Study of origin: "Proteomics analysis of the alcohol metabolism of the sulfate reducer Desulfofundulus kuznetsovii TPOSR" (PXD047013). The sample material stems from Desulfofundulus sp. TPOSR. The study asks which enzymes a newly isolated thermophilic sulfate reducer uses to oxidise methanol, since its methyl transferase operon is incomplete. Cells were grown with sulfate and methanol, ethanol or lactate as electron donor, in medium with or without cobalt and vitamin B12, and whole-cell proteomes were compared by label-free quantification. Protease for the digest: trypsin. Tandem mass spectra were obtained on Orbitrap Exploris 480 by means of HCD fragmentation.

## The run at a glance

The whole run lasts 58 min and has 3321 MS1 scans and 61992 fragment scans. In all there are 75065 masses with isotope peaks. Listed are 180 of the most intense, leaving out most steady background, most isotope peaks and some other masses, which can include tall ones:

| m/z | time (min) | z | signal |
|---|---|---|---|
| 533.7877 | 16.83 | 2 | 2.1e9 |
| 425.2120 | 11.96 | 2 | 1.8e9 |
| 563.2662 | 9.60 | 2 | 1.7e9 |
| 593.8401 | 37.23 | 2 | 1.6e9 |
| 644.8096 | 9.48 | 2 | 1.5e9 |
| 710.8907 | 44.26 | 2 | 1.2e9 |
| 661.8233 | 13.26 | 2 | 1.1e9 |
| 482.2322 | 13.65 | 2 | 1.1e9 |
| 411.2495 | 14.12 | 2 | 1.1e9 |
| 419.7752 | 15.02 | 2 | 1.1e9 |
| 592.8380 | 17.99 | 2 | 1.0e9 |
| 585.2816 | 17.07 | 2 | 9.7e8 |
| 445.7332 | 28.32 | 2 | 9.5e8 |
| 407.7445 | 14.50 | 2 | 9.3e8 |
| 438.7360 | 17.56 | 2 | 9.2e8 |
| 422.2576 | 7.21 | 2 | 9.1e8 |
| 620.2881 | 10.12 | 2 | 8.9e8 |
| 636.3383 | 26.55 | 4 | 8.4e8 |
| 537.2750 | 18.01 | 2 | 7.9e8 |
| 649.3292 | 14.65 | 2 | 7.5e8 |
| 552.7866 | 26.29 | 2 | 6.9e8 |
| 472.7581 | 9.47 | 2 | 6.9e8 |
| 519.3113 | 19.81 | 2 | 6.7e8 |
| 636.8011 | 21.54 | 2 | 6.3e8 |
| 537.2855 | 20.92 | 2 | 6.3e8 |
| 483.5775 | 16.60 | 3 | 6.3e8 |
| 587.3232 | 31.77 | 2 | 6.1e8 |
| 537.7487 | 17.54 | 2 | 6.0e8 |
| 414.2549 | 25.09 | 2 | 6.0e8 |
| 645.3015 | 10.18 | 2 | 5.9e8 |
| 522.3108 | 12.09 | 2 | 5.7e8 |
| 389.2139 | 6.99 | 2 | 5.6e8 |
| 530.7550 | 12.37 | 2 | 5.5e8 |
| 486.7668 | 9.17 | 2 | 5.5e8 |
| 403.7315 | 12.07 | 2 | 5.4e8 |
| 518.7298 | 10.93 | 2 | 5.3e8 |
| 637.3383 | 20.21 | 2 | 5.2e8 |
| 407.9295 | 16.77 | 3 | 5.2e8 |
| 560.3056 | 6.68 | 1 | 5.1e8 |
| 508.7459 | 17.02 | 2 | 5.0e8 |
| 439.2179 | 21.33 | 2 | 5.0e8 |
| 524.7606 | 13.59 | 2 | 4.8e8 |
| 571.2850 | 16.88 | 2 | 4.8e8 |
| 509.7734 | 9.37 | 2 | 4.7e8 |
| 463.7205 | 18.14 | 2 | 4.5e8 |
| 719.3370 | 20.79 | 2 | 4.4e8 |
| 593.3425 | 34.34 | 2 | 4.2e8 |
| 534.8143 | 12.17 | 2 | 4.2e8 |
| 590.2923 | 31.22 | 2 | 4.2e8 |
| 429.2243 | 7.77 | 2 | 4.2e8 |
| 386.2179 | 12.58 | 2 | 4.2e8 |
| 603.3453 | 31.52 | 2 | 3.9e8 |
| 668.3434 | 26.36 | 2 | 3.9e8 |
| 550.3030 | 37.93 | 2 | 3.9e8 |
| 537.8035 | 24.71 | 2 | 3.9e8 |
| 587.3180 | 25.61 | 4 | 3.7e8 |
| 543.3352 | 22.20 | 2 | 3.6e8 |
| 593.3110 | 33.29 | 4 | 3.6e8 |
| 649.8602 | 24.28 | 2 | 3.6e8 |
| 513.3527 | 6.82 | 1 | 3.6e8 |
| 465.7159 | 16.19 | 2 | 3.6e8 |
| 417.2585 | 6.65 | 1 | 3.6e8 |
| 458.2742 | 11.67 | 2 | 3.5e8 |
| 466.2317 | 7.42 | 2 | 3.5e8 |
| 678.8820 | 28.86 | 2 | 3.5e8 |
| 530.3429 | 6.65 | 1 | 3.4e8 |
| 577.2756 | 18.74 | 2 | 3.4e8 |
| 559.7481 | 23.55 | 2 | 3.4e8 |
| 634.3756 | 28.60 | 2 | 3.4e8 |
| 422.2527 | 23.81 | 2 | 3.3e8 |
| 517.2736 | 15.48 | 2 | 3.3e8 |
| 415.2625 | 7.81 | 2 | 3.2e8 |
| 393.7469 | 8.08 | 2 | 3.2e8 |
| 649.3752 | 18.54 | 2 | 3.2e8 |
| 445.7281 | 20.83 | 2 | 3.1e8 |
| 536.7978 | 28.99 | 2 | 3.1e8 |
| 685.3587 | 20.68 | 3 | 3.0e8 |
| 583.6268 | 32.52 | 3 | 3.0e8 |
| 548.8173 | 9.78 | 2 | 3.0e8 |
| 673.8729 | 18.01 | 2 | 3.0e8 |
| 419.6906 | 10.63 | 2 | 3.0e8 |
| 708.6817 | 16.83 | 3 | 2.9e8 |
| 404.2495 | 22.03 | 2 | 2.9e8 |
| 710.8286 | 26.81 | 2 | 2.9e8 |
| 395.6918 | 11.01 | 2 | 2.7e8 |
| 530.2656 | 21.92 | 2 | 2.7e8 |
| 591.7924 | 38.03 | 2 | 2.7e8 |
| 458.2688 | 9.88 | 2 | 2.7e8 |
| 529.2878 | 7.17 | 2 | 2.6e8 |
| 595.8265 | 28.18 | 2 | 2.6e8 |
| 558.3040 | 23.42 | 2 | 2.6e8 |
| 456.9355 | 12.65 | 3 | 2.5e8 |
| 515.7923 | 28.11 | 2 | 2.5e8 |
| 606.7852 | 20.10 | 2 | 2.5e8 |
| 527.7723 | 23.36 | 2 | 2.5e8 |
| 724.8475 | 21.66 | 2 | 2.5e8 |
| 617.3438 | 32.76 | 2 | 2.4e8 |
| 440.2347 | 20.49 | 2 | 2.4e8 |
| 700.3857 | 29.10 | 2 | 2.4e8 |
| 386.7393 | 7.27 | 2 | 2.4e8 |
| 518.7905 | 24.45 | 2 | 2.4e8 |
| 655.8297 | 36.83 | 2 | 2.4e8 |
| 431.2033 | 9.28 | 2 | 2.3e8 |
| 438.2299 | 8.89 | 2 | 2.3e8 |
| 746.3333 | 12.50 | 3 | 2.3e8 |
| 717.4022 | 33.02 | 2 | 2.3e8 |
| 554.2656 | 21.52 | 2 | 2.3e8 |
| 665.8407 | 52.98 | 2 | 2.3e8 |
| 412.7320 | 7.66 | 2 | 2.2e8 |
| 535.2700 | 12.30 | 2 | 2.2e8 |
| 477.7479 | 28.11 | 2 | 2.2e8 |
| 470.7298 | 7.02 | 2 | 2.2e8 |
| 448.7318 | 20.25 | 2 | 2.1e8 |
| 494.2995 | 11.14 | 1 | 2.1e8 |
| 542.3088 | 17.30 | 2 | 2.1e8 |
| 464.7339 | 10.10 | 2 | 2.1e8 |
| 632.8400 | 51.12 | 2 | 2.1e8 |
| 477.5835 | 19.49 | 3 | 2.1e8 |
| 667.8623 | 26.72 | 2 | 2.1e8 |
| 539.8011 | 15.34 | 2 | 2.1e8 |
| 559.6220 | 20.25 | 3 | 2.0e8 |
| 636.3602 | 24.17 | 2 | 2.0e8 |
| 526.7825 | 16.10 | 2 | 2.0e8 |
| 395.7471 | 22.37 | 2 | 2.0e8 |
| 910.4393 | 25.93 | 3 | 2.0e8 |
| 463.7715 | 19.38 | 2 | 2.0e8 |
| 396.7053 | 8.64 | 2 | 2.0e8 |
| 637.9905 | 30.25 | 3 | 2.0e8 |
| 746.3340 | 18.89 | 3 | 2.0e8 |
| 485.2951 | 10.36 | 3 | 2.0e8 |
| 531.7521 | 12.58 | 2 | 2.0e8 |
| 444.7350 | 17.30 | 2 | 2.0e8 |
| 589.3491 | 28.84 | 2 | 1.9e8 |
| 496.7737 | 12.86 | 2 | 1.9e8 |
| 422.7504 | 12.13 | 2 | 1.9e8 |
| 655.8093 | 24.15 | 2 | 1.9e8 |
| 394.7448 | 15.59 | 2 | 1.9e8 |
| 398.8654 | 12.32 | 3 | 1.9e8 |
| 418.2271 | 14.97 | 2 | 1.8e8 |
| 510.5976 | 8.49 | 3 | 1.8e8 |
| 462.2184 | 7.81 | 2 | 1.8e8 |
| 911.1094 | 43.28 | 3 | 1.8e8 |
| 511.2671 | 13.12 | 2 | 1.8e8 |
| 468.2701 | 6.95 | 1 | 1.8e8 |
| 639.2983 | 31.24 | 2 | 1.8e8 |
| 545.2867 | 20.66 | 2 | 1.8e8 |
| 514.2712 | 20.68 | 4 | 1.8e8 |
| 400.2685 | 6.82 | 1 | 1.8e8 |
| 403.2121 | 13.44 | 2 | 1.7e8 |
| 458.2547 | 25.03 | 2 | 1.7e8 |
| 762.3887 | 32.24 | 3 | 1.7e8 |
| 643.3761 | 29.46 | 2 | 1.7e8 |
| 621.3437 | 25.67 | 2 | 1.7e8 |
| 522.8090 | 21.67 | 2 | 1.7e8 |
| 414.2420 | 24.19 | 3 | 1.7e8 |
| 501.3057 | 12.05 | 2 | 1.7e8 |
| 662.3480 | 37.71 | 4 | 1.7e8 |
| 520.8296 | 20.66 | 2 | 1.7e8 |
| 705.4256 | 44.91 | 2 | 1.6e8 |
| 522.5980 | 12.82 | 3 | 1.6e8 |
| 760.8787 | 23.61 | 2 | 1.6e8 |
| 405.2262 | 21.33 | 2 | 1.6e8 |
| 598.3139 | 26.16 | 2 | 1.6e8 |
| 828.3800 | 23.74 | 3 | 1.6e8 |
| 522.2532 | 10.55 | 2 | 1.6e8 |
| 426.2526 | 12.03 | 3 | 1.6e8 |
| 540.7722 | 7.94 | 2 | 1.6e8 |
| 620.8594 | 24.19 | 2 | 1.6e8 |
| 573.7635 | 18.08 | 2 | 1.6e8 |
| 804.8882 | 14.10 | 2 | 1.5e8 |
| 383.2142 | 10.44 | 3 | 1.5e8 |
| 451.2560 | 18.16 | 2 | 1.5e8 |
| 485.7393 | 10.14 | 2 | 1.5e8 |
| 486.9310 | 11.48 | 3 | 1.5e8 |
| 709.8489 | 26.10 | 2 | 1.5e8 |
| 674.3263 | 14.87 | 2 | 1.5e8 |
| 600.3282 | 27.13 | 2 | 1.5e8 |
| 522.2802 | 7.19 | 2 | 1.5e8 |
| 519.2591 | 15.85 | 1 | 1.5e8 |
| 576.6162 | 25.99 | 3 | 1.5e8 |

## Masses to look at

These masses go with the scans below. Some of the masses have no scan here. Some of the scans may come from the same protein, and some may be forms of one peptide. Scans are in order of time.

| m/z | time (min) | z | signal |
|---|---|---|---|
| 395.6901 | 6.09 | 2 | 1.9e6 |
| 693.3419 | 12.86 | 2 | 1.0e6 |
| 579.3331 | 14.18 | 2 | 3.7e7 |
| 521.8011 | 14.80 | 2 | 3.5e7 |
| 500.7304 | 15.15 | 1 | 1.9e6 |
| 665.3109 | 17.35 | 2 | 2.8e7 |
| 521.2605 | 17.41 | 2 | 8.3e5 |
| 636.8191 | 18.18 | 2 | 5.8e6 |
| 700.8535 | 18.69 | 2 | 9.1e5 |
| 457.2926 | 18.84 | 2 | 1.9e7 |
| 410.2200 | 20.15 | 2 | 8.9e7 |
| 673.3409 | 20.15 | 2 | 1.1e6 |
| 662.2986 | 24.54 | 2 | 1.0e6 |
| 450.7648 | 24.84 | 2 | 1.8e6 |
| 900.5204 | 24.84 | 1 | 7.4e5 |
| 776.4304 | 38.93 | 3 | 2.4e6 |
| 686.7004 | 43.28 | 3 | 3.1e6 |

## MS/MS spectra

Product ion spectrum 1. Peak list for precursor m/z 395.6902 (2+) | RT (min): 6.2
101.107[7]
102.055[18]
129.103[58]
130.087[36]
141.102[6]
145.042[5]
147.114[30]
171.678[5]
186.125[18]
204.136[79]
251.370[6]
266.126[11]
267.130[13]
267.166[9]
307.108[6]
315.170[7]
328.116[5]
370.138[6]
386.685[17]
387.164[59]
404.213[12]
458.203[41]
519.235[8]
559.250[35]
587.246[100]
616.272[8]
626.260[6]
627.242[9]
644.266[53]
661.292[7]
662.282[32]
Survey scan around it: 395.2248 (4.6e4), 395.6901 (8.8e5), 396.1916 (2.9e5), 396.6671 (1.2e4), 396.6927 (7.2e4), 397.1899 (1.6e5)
Fragment annotation: 147.114 y1 | 204.136 y2 | 404.213 y4 | 387.164 b3 | 458.203 b4 | 587.246 b5 | 644.266 b6 | 129.103 y1-H2O | 130.087 y1-NH3 | 186.125 y2-H2O | 315.170 y3-H2O | 370.138 b3-NH3 | 626.260 b6-H2O | 627.242 b6-NH3 | 559.250 a5 | 616.272 a6 | 386.685 parent-H2O²⁺ | 101.107 immonium K | 102.055 immonium E
Suggested sequence: RDDAEGK
Certainty: 99%
Protein: Pyruvate, phosphate dikinase (SAMN02745219_00017, A0A1M6A5N3, Desulfofundulus thermosubterraneus)

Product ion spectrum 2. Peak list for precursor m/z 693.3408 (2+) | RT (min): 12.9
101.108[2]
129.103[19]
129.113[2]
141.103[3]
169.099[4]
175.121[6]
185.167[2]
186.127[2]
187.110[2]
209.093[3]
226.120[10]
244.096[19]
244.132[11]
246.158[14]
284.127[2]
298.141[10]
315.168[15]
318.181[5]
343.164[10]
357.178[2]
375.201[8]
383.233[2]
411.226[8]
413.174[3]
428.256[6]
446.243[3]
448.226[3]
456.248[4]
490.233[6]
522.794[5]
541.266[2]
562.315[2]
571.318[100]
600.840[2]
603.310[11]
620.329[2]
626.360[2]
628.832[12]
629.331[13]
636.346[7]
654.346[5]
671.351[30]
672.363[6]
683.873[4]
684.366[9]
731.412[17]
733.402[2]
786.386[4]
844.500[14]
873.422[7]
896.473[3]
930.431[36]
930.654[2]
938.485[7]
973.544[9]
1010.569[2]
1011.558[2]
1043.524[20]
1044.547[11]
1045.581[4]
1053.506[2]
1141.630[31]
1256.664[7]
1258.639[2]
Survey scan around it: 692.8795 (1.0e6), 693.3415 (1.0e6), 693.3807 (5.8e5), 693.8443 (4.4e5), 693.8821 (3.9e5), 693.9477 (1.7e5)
Fragment annotation: 318.181 y4 | 446.243 y5 | 671.351 y7 | 786.386 y8 | 873.422 y9 | 930.431 y10 | 1043.524 y11 | 244.096 b3 | 343.164 b4 | 456.248 b5 | 129.103 y1-H2O | 186.127 y2-H2O | 187.110 y2-NH3 | 244.132 y3-NH3 | 315.168 a4 | 428.256 a5 | 101.108 immonium K
Suggested sequence: AGDVLGSDPQQGGGK
Certainty: 99%
Protein: Sporulation protein YhbH (SAMN02745219_03002, A0A1M6KYU2, Desulfofundulus thermosubterraneus)

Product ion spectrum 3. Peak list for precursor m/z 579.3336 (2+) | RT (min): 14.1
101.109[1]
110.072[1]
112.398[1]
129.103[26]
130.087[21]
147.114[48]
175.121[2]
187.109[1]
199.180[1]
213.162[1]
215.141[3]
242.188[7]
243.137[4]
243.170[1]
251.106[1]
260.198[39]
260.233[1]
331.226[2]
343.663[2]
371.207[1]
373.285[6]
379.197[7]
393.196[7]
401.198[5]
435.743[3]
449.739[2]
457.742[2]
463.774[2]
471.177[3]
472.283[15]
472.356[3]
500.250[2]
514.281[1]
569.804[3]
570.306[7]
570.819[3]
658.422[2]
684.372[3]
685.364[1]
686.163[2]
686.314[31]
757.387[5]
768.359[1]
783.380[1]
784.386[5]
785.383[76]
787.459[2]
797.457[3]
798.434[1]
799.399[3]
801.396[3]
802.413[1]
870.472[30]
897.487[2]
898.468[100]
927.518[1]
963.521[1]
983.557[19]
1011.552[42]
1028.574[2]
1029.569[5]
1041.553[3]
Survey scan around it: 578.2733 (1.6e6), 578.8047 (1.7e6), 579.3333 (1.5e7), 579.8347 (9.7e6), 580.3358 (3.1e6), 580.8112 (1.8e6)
Fragment annotation: 147.114 y1 | 260.198 y2 | 373.285 y3 | 472.356 y4 | 658.422 y6 | 787.459 y7 | 472.283 y8²⁺ | 371.207 b3 | 500.250 b4 | 686.314 b6 | 343.663 b6²⁺ | 785.383 b7 | 393.196 b7²⁺ | 898.468 b8 | 449.739 b8²⁺ | 1011.552 b9 | 129.103 y1-H2O | 130.087 y1-NH3 | 242.188 y2-H2O | 243.170 y2-NH3 | 463.774 y8-NH3²⁺ | 1041.553 y9-NH3 | 768.359 b7-NH3 | 187.109 a2 | 757.387 a7 | 870.472 a8 | 983.557 a9 | 570.819 parent-NH3²⁺ | 213.162 internal VI | 101.109 immonium K
Suggested sequence: VDREGEVILK
Certainty: 99%
Protein: Stage V sporulation protein T (spoVT, A0A6N7IPH8, Desulfofundulus thermobenzoicus)

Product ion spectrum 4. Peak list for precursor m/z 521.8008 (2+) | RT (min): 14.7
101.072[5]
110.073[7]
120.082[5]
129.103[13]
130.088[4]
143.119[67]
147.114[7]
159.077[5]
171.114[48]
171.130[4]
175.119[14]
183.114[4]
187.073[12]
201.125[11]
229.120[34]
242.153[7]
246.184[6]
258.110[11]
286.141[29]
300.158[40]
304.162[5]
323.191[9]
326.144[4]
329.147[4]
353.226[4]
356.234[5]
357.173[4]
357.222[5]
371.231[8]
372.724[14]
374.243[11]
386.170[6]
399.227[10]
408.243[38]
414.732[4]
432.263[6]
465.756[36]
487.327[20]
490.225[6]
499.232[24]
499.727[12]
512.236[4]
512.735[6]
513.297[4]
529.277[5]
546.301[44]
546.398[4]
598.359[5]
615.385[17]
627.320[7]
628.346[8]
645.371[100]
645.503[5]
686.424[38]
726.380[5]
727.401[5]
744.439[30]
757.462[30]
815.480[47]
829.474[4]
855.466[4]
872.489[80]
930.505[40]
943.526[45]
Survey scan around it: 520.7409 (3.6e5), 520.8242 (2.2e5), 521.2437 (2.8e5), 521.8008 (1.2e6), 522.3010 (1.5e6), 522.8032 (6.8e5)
Fragment annotation: 147.114 y1 | 246.184 y2 | 374.243 y3 | 487.327 y4 | 615.385 y5 | 686.424 y6 | 757.462 y7 | 872.489 y8 | 943.526 y9 | 171.114 b2 | 286.141 b3 | 129.103 y1-H2O | 130.088 y1-NH3 | 356.234 y3-H2O | 598.359 y5-NH3 | 855.466 y8-NH3 | 143.119 a2 | 258.110 internal ADA | 329.147 internal ADAA | 386.170 internal DAAQ | 101.072 immonium Q
Suggested sequence: VADAAQLQVK
Certainty: 99%
Protein: DUF4430 domain-containing protein (GFC01_06520, A0A6N7IPI9, Desulfofundulus thermobenzoicus)

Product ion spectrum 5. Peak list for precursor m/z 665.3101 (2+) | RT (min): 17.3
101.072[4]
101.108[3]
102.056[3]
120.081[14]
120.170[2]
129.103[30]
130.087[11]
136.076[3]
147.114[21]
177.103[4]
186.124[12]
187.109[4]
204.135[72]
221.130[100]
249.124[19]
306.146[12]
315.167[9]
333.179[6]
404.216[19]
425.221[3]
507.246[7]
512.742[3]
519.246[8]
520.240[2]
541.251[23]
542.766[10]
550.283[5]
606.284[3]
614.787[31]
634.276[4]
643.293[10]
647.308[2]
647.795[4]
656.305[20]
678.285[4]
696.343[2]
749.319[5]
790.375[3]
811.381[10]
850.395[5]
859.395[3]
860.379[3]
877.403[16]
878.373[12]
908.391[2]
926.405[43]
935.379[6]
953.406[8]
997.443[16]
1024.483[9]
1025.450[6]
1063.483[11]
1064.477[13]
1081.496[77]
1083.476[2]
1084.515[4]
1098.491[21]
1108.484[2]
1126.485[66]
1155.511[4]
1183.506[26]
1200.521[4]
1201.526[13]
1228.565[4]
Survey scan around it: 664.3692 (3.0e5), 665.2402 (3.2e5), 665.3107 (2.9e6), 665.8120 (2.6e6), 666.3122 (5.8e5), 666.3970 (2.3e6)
Relative to scan 1, the neutral mass is about 539.24 Da heavier. The peaks in common include that scan's y1, y2 and y4. Moved by the same mass: scan 1's b3 to 926.405 (b8 here), b4 to 997.443 (b9 here), b5 to 1126.485 (b10 here), b6 to 1183.506 (b11 here).
Fragment annotation: 147.114 y1 | 204.135 y2 | 333.179 y3 | 404.216 y4 | 519.246 y5 | 634.276 y6 | 790.375 y7 | 877.403 y8 | 1024.483 y9 | 512.742 y9²⁺ | 1081.496 y10 | 541.251 y10²⁺ | 1228.565 y11 | 614.787 y11²⁺ | 249.124 b2 | 306.146 b3 | 696.343 b6 | 811.381 b7 | 926.405 b8 | 997.443 b9 | 1126.485 b10 | 1183.506 b11 | 129.103 y1-H2O | 130.087 y1-NH3 | 186.124 y2-H2O | 187.109 y2-NH3 | 315.167 y3-H2O | 859.395 y8-H2O | 860.379 y8-NH3 | 1063.483 y10-H2O | 1064.477 y10-NH3 | 908.391 b8-H2O | 1108.484 b10-H2O | 221.130 a2 | 1098.491 a10 | 1155.511 a11 | 656.305 parent-H2O²⁺ | 101.108 immonium K | 102.056 immonium E | 120.081 immonium F
Suggested sequence: TFGFSRDDAEGK
Certainty: 99%
Protein: Pyruvate, phosphate dikinase (SAMN02745219_00017, A0A1M6A5N3, Desulfofundulus thermosubterraneus)

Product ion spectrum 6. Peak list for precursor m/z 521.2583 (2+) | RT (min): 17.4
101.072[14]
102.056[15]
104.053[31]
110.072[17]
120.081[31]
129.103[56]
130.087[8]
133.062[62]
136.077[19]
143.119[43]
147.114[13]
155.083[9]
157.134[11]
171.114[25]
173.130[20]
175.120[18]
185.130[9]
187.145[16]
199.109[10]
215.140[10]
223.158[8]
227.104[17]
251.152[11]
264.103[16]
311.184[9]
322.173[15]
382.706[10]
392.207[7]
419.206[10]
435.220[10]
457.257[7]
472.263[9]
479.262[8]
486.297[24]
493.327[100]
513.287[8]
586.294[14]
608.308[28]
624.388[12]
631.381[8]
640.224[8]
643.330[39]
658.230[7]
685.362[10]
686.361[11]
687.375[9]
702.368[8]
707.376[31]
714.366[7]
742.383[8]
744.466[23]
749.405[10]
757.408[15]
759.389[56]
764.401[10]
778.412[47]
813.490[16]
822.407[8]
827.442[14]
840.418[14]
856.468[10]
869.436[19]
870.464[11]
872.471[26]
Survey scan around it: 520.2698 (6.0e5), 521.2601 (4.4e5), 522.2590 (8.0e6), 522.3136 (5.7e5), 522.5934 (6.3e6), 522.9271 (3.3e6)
Fragment annotation: 133.062 y1 | 264.103 y2 | 251.152 b2 | 479.262 b4 | 608.308 b5 | 707.376 b6 | 778.412 b7 | 223.158 a2 | 102.056 immonium E | 104.053 immonium M | 110.072 immonium H
Suggested sequence: HIVEEVAMN
Certainty: 99%
Protein: Uncharacterized protein, PH0010 family/AmmeMemoRadiSam system protein A/AmmeMemoRadiSam system protein B (SAMN02745219_01822, A0A1M6GT29, Desulfofundulus thermosubterraneus)

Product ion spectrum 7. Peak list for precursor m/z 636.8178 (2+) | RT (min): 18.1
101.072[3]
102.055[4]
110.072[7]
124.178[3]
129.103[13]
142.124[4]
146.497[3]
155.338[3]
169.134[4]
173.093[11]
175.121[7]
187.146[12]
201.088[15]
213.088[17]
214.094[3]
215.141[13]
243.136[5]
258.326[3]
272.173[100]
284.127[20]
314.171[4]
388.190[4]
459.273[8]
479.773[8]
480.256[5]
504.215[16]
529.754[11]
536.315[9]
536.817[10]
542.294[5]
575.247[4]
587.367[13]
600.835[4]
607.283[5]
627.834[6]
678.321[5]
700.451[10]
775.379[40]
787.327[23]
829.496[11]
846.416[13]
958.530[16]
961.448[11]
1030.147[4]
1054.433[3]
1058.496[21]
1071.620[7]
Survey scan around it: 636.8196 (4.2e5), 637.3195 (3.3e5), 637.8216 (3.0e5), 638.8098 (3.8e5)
Fragment annotation: 175.121 y1 | 272.173 y2 | 607.283 y5 | 678.321 y6 | 775.379 y7 | 388.190 y7²⁺ | 846.416 y8 | 961.448 y9 | 1058.496 y10 | 529.754 y10²⁺ | 215.141 b2 | 480.256 b5-H2O | 187.146 a2 | 213.088 internal PD | 284.127 internal PDA | 504.215 internal PAGYD | 214.094 internal PD isotope
Suggested sequence: LTPDAPAGYDPR
Certainty: 99%
Protein: Uncharacterized protein, PH0010 family/AmmeMemoRadiSam system protein A/AmmeMemoRadiSam system protein B (SAMN02745219_01822, A0A1M6GT29, Desulfofundulus thermosubterraneus)

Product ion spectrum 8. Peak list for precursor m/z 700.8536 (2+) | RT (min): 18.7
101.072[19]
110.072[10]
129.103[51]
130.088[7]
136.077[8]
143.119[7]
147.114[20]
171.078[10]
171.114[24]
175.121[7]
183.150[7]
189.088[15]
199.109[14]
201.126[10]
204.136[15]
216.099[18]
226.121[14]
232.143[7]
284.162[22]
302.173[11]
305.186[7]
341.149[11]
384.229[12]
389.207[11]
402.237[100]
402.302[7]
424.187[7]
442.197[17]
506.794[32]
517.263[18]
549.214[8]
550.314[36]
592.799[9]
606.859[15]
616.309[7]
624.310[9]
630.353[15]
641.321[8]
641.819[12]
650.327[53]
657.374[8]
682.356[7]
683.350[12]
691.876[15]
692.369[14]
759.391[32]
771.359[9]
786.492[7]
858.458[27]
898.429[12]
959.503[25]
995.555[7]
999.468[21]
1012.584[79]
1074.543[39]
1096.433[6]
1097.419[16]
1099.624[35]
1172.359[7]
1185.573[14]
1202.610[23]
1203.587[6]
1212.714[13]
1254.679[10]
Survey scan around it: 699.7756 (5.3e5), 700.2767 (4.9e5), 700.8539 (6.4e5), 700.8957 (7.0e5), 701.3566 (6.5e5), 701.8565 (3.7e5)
Fragment annotation: 147.114 y1 | 204.136 y2 | 305.186 y3 | 402.237 y4 | 517.263 y5 | 630.353 y6 | 759.391 y7 | 858.458 y8 | 959.503 y9 | 1074.543 y10 | 1202.610 y11 | 650.327 y12²⁺ | 199.109 b2 | 442.197 b4 | 771.359 b7 | 999.468 b9 | 129.103 y1-H2O | 130.088 y1-NH3 | 384.229 y4-H2O | 1185.573 y11-NH3 | 592.799 y11-H2O²⁺ | 641.321 y12-H2O²⁺ | 641.819 y12-NH3²⁺ | 424.187 b4-H2O | 624.310 b6-H2O | 171.114 a2 | 201.126 internal TV | 226.121 internal PQ | 341.149 internal PQD | 101.072 immonium Q
Suggested sequence: TPQDTVEIDPTGK
Certainty: 99%
Protein: YlxR domain-containing protein (SAMN02745219_00305, A0A1M6B4R7, Desulfofundulus thermosubterraneus)

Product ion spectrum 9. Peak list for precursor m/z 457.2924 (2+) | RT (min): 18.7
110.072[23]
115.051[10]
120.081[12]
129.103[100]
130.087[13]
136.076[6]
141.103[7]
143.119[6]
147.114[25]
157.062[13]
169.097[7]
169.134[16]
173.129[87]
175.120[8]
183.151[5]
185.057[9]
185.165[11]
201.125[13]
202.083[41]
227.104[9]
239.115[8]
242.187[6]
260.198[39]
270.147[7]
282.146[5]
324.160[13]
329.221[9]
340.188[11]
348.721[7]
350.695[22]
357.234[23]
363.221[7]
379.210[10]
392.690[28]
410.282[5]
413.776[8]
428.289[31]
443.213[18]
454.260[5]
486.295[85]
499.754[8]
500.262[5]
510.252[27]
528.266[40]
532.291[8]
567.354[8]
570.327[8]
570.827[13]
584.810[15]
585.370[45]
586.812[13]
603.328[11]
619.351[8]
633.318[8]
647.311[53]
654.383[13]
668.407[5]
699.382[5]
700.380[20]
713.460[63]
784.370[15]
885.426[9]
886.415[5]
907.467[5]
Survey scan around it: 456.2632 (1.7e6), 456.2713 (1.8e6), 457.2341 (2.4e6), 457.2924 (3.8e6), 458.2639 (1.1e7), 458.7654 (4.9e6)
Fragment annotation: 147.114 y1 | 260.198 y2 | 486.295 y4 | 585.370 y5 | 713.460 y6 | 357.234 y6²⁺ | 413.776 y7²⁺ | 201.125 b2 | 329.221 b3 | 428.289 b4 | 654.383 b6 | 129.103 y1-H2O | 130.087 y1-NH3 | 242.187 y2-H2O | 567.354 y5-H2O | 348.721 y6-NH3²⁺ | 410.282 b4-H2O | 173.129 a2 | 227.104 internal PE | 340.188 internal PEL
Suggested sequence: SLKVPELK
Certainty: 99%
Protein: DUF4430 domain-containing protein (GFC01_06520, A0A6N7IPI9, Desulfofundulus thermobenzoicus)

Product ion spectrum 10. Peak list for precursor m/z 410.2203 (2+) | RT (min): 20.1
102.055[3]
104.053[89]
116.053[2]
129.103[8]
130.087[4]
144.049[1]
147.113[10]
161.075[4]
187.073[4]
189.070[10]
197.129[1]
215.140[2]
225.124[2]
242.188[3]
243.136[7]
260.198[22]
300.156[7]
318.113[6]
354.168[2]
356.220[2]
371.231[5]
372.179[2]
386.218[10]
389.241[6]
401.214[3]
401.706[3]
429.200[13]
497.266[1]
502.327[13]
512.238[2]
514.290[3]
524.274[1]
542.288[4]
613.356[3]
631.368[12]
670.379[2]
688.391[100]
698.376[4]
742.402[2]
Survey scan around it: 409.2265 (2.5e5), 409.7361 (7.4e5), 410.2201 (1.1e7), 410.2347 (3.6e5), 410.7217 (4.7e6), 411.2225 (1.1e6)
Fragment annotation: 147.113 y1 | 260.198 y2 | 389.241 y3 | 502.327 y4 | 631.368 y5 | 688.391 y6 | 189.070 b2 | 318.113 b3 | 129.103 y1-H2O | 130.087 y1-NH3 | 242.188 y2-H2O | 371.231 y3-H2O | 613.356 y5-H2O | 670.379 y6-H2O | 161.075 a2 | 401.214 parent-H2O²⁺ | 401.706 parent-NH3²⁺ | 187.073 internal GE | 215.140 internal EL-CO | 225.124 internal EL-H2O | 243.136 internal EL | 300.156 internal GEL | 354.168 internal ELE-H2O | 356.220 internal LEL | 372.179 internal ELE | 429.200 internal GELE | 102.055 immonium E | 104.053 immonium M
Suggested sequence: MGELELK
Certainty: 99%
Protein: Stage V sporulation protein T (spoVT, A0A6N7IPH8, Desulfofundulus thermobenzoicus)

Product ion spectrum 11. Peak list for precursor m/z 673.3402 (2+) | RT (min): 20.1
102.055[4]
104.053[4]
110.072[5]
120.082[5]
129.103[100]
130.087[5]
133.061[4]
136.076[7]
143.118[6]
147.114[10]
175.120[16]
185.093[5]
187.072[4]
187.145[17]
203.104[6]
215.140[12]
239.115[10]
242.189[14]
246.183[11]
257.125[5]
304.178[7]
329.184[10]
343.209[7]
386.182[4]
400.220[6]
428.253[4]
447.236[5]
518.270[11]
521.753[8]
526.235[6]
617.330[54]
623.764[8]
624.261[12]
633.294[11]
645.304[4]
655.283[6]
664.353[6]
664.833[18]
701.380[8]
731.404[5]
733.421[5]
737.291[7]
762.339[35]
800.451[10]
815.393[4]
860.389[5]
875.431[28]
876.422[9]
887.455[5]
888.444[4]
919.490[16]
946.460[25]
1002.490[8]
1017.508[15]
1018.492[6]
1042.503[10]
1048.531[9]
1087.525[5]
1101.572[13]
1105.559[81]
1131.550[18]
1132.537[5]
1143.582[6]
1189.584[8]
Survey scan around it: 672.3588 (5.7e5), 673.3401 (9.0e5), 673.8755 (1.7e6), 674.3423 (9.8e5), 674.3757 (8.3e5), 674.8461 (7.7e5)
Fragment annotation: 175.120 y1 | 447.236 y5 | 518.270 y6 | 633.294 y7 | 762.339 y8 | 875.431 y9 | 946.460 y10 | 1017.508 y11 | 1131.550 y12 | 215.140 b2 | 329.184 b3 | 400.220 b4 | 187.145 a2 | 664.833 parent-NH3²⁺ | 257.125 internal NAA | 102.055 immonium E
Suggested sequence: TLNAAIEDAGSAGR
Certainty: 99%
Protein: DUF4430 domain-containing protein (GFC01_06520, A0A6N7IPI9, Desulfofundulus thermobenzoicus)

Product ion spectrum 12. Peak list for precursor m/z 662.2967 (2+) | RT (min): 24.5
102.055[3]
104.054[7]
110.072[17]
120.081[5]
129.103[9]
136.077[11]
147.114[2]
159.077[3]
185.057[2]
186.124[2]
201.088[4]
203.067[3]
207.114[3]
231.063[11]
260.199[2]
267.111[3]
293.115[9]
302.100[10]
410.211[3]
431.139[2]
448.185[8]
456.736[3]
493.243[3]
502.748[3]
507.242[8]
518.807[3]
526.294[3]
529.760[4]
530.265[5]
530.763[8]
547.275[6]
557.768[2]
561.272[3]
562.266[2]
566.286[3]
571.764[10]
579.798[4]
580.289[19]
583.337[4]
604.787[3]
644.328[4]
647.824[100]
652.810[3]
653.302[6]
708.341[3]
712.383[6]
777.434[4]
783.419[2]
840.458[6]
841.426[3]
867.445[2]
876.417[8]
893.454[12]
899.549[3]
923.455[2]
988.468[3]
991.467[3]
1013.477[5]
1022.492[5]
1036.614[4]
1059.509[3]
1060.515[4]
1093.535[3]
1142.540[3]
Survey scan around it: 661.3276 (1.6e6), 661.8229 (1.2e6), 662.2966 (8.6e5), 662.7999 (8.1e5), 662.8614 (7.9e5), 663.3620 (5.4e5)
Fragment annotation: 448.185 y3 | 561.272 y4 | 708.341 y5 | 893.454 y7 | 1022.492 y8 | 1093.535 y9 | 547.275 y9²⁺ | 604.787 y10²⁺ | 231.063 b2 | 302.100 b3 | 431.139 b4 | 876.417 b8 | 1013.477 b9 | 507.242 b9²⁺ | 571.764 b10²⁺ | 293.115 y2-H2O | 410.211 y6-NH3²⁺ | 502.748 y8-H2O²⁺ | 203.067 a2 | 653.302 parent-H2O²⁺ | 102.055 immonium E | 110.072 immonium H | 120.081 immonium F | 136.077 immonium Y
Suggested sequence: DDAEGKFLHEY
Certainty: 90%
Protein: Pyruvate, phosphate dikinase (SAMN02745219_00017, A0A1M6A5N3, Desulfofundulus thermosubterraneus)

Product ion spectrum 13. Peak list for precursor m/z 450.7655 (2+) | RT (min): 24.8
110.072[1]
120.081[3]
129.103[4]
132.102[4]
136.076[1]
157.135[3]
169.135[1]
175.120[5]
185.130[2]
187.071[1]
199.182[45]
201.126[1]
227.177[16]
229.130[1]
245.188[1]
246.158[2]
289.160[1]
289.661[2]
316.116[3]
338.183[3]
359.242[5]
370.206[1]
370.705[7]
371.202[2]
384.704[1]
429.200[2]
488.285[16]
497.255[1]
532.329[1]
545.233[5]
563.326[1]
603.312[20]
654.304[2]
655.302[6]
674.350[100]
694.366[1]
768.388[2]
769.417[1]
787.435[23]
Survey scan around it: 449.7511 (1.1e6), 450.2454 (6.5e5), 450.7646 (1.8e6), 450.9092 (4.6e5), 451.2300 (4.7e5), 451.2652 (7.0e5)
Fragment annotation: 175.120 y1 | 246.158 y2 | 359.242 y3 | 488.285 y4 | 603.312 y5 | 674.350 y6 | 787.435 y7 | 227.177 b2 | 229.130 y2-NH3 | 769.417 y7-H2O | 199.182 a2 | 157.135 internal LA-CO | 185.130 internal LA | 187.071 internal AD | 316.116 internal ADE | 429.200 internal LADE
Suggested sequence: LLADEIAR
Certainty: 99%
Protein: Pyruvate, phosphate dikinase (SAMN02745219_00017, A0A1M6A5N3, Desulfofundulus thermosubterraneus)

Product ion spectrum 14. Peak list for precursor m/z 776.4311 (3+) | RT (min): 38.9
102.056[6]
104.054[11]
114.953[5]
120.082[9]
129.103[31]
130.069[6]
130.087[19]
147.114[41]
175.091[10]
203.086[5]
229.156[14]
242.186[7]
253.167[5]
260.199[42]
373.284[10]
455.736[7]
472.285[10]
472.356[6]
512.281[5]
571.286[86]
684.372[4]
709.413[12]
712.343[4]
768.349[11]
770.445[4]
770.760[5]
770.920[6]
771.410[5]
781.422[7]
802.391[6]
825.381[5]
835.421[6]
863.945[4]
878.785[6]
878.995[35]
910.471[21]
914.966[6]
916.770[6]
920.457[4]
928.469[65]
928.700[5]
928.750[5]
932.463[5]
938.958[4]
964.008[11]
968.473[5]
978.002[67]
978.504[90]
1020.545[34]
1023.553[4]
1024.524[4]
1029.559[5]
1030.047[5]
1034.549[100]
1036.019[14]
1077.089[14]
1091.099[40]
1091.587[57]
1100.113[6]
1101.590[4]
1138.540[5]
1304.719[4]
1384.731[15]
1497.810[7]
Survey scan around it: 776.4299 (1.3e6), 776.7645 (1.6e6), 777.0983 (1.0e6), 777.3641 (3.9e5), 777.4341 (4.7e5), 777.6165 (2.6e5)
Relative to scan 3, the neutral mass is about 1169.62 Da heavier. Recurring here: scan 3's y1, y2, y3, y4 and y8²⁺. Moved by the same mass, divided by the ion's charge: scan 3's b6²⁺ to 928.469 (b16²⁺ here), b7²⁺ to 978.002 (b17²⁺ here), b8²⁺ to 1034.549 (b18²⁺ here).
Fragment annotation: 147.114 y1 | 260.199 y2 | 373.284 y3 | 472.356 y4 | 472.285 y8²⁺ | 1304.719 y11 | 709.413 y12²⁺ | 878.995 y15²⁺ | 1029.559 y18²⁺ | 571.286 b5 | 781.422 b7 | 910.471 b8 | 455.736 b8²⁺ | 1023.553 b9 | 512.281 b9²⁺ | 1384.731 b12 | 770.920 b13²⁺ | 863.945 b15²⁺ | 928.469 b16²⁺ | 978.002 b17²⁺ | 1034.549 b18²⁺ | 1091.099 b19²⁺ | 129.103 y1-H2O | 130.087 y1-NH3 | 242.186 y2-H2O | 770.445 y7-NH3 | 1020.545 y18-H2O²⁺ | 253.167 b2-NH3 | 770.760 parent-NH3³⁺ | 102.056 immonium E | 120.082 immonium F | 978.504 b17²⁺ isotope
Suggested sequence: IREGDPLEIFVDREGEVILK
Certainty: 99%
Protein: Stage V sporulation protein T (spoVT, A0A6N7IPH8, Desulfofundulus thermobenzoicus)

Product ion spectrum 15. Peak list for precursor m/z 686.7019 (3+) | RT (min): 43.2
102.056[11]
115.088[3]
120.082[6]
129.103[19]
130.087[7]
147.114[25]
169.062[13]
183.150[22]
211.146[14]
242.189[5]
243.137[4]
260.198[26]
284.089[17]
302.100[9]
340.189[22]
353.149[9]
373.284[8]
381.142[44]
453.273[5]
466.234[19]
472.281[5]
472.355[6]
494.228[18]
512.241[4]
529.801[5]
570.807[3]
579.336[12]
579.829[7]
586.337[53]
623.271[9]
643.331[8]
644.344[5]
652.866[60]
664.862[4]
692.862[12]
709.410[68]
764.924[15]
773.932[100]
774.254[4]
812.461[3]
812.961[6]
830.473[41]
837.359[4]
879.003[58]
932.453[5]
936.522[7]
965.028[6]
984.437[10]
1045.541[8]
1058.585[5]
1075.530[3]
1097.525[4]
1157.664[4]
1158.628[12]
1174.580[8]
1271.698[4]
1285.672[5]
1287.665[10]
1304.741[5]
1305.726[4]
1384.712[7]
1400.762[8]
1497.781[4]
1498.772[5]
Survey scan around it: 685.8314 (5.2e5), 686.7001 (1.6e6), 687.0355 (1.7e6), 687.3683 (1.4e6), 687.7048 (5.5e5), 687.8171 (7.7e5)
Compared with scan 14, the neutral mass is about 269.19 Da lighter. Recurring here: scan 14's y1, y2, y3, y4, y8²⁺, y11, y12²⁺ and y15²⁺. Moved by the same mass: scan 14's b5 to 302.100 (b3 here), b7 to 512.241 (b5 here).
Fragment annotation: 147.114 y1 | 260.198 y2 | 373.284 y3 | 472.355 y4 | 472.281 y8²⁺ | 1058.585 y9 | 529.801 y9²⁺ | 1157.664 y10 | 579.336 y10²⁺ | 1304.741 y11 | 652.866 y11²⁺ | 709.410 y12²⁺ | 773.932 y13²⁺ | 830.473 y14²⁺ | 879.003 y15²⁺ | 586.337 y15³⁺ | 936.522 y16²⁺ | 965.028 y17²⁺ | 302.100 b3 | 512.241 b5 | 129.103 y1-H2O | 130.087 y1-NH3 | 242.189 y2-H2O | 764.924 y13-H2O²⁺ | 169.062 b2-H2O | 284.089 b3-H2O | 381.142 b4-H2O | 494.228 b5-H2O | 623.271 b6-H2O | 1097.525 b10-H2O | 102.056 a1 | 183.150 internal PL-CO | 211.146 internal PL | 243.137 internal LE | 340.189 internal PLE | 453.273 internal PLEI | 120.082 immonium F
Suggested sequence: EGDPLEIFVDREGEVILK
Certainty: 99%
Protein: Stage V sporulation protein T (spoVT, A0A6N7IPH8, Desulfofundulus thermobenzoicus)

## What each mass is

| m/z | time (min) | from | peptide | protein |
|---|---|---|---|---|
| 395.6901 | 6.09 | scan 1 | RDDAEGK | Pyruvate, phosphate dikinase (A0A1M6A5N3) |
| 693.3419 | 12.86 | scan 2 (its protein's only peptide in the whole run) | AGDVLGSDPQQGGGK | Sporulation protein YhbH (A0A1M6KYU2) (rests on one peptide) |
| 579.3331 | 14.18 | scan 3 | VDREGEVILK | spoVT |
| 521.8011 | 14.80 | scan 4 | VADAAQLQVK | DUF4430 domain-containing protein (A0A6N7IPI9) |
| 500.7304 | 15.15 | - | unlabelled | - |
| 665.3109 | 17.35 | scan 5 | TFGFSRDDAEGK | Pyruvate, phosphate dikinase (A0A1M6A5N3) |
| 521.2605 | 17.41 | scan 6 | HIVEEVAMN | Uncharacterized protein, PH0010 family/AmmeMemoRadiSam system protein A/AmmeMemoRadiSam system protein B (A0A1M6GT29) |
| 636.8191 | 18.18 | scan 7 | LTPDAPAGYDPR | Uncharacterized protein, PH0010 family/AmmeMemoRadiSam system protein A/AmmeMemoRadiSam system protein B (A0A1M6GT29) |
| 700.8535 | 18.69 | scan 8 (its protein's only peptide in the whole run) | TPQDTVEIDPTGK | YlxR domain-containing protein (A0A1M6B4R7) (rests on one peptide) |
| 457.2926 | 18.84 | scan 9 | SLKVPELK | DUF4430 domain-containing protein (A0A6N7IPI9) |
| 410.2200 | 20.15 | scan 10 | MGELELK | spoVT |
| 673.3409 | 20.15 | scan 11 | TLNAAIEDAGSAGR | DUF4430 domain-containing protein (A0A6N7IPI9) |
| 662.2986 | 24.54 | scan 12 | DDAEGKFLHEY | Pyruvate, phosphate dikinase (A0A1M6A5N3) |
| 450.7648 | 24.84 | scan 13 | LLADEIAR | Pyruvate, phosphate dikinase (A0A1M6A5N3) |
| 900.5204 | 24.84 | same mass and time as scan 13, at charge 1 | LLADEIAR | Pyruvate, phosphate dikinase (A0A1M6A5N3) |
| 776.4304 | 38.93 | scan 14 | IREGDPLEIFVDREGEVILK | spoVT |
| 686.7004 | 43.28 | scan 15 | EGDPLEIFVDREGEVILK | spoVT |

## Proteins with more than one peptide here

- Scans 1, 5, 12 and 13: 4 peptides of Pyruvate, phosphate dikinase (SAMN02745219_00017, A0A1M6A5N3, Desulfofundulus thermosubterraneus). These scans cover residues 756-763 and 779-795 of its 880 residues.
- Scans 3, 10, 14 and 15: 4 peptides of Stage V sporulation protein T (spoVT, A0A6N7IPH8, Desulfofundulus thermobenzoicus). These scans cover residues 28-47 and 165-171 of its 186 residues.
- Scans 4, 9 and 11: 3 peptides of DUF4430 domain-containing protein (GFC01_06520, A0A6N7IPI9, Desulfofundulus thermobenzoicus). These scans cover residues 574-587 and 631-648 of its 956 residues.
- Scans 6 and 7: 2 peptides of Uncharacterized protein, PH0010 family/AmmeMemoRadiSam system protein A/AmmeMemoRadiSam system protein B (SAMN02745219_01822, A0A1M6GT29, Desulfofundulus thermosubterraneus). These scans cover residues 188-199 and 360-368 of its 467 residues.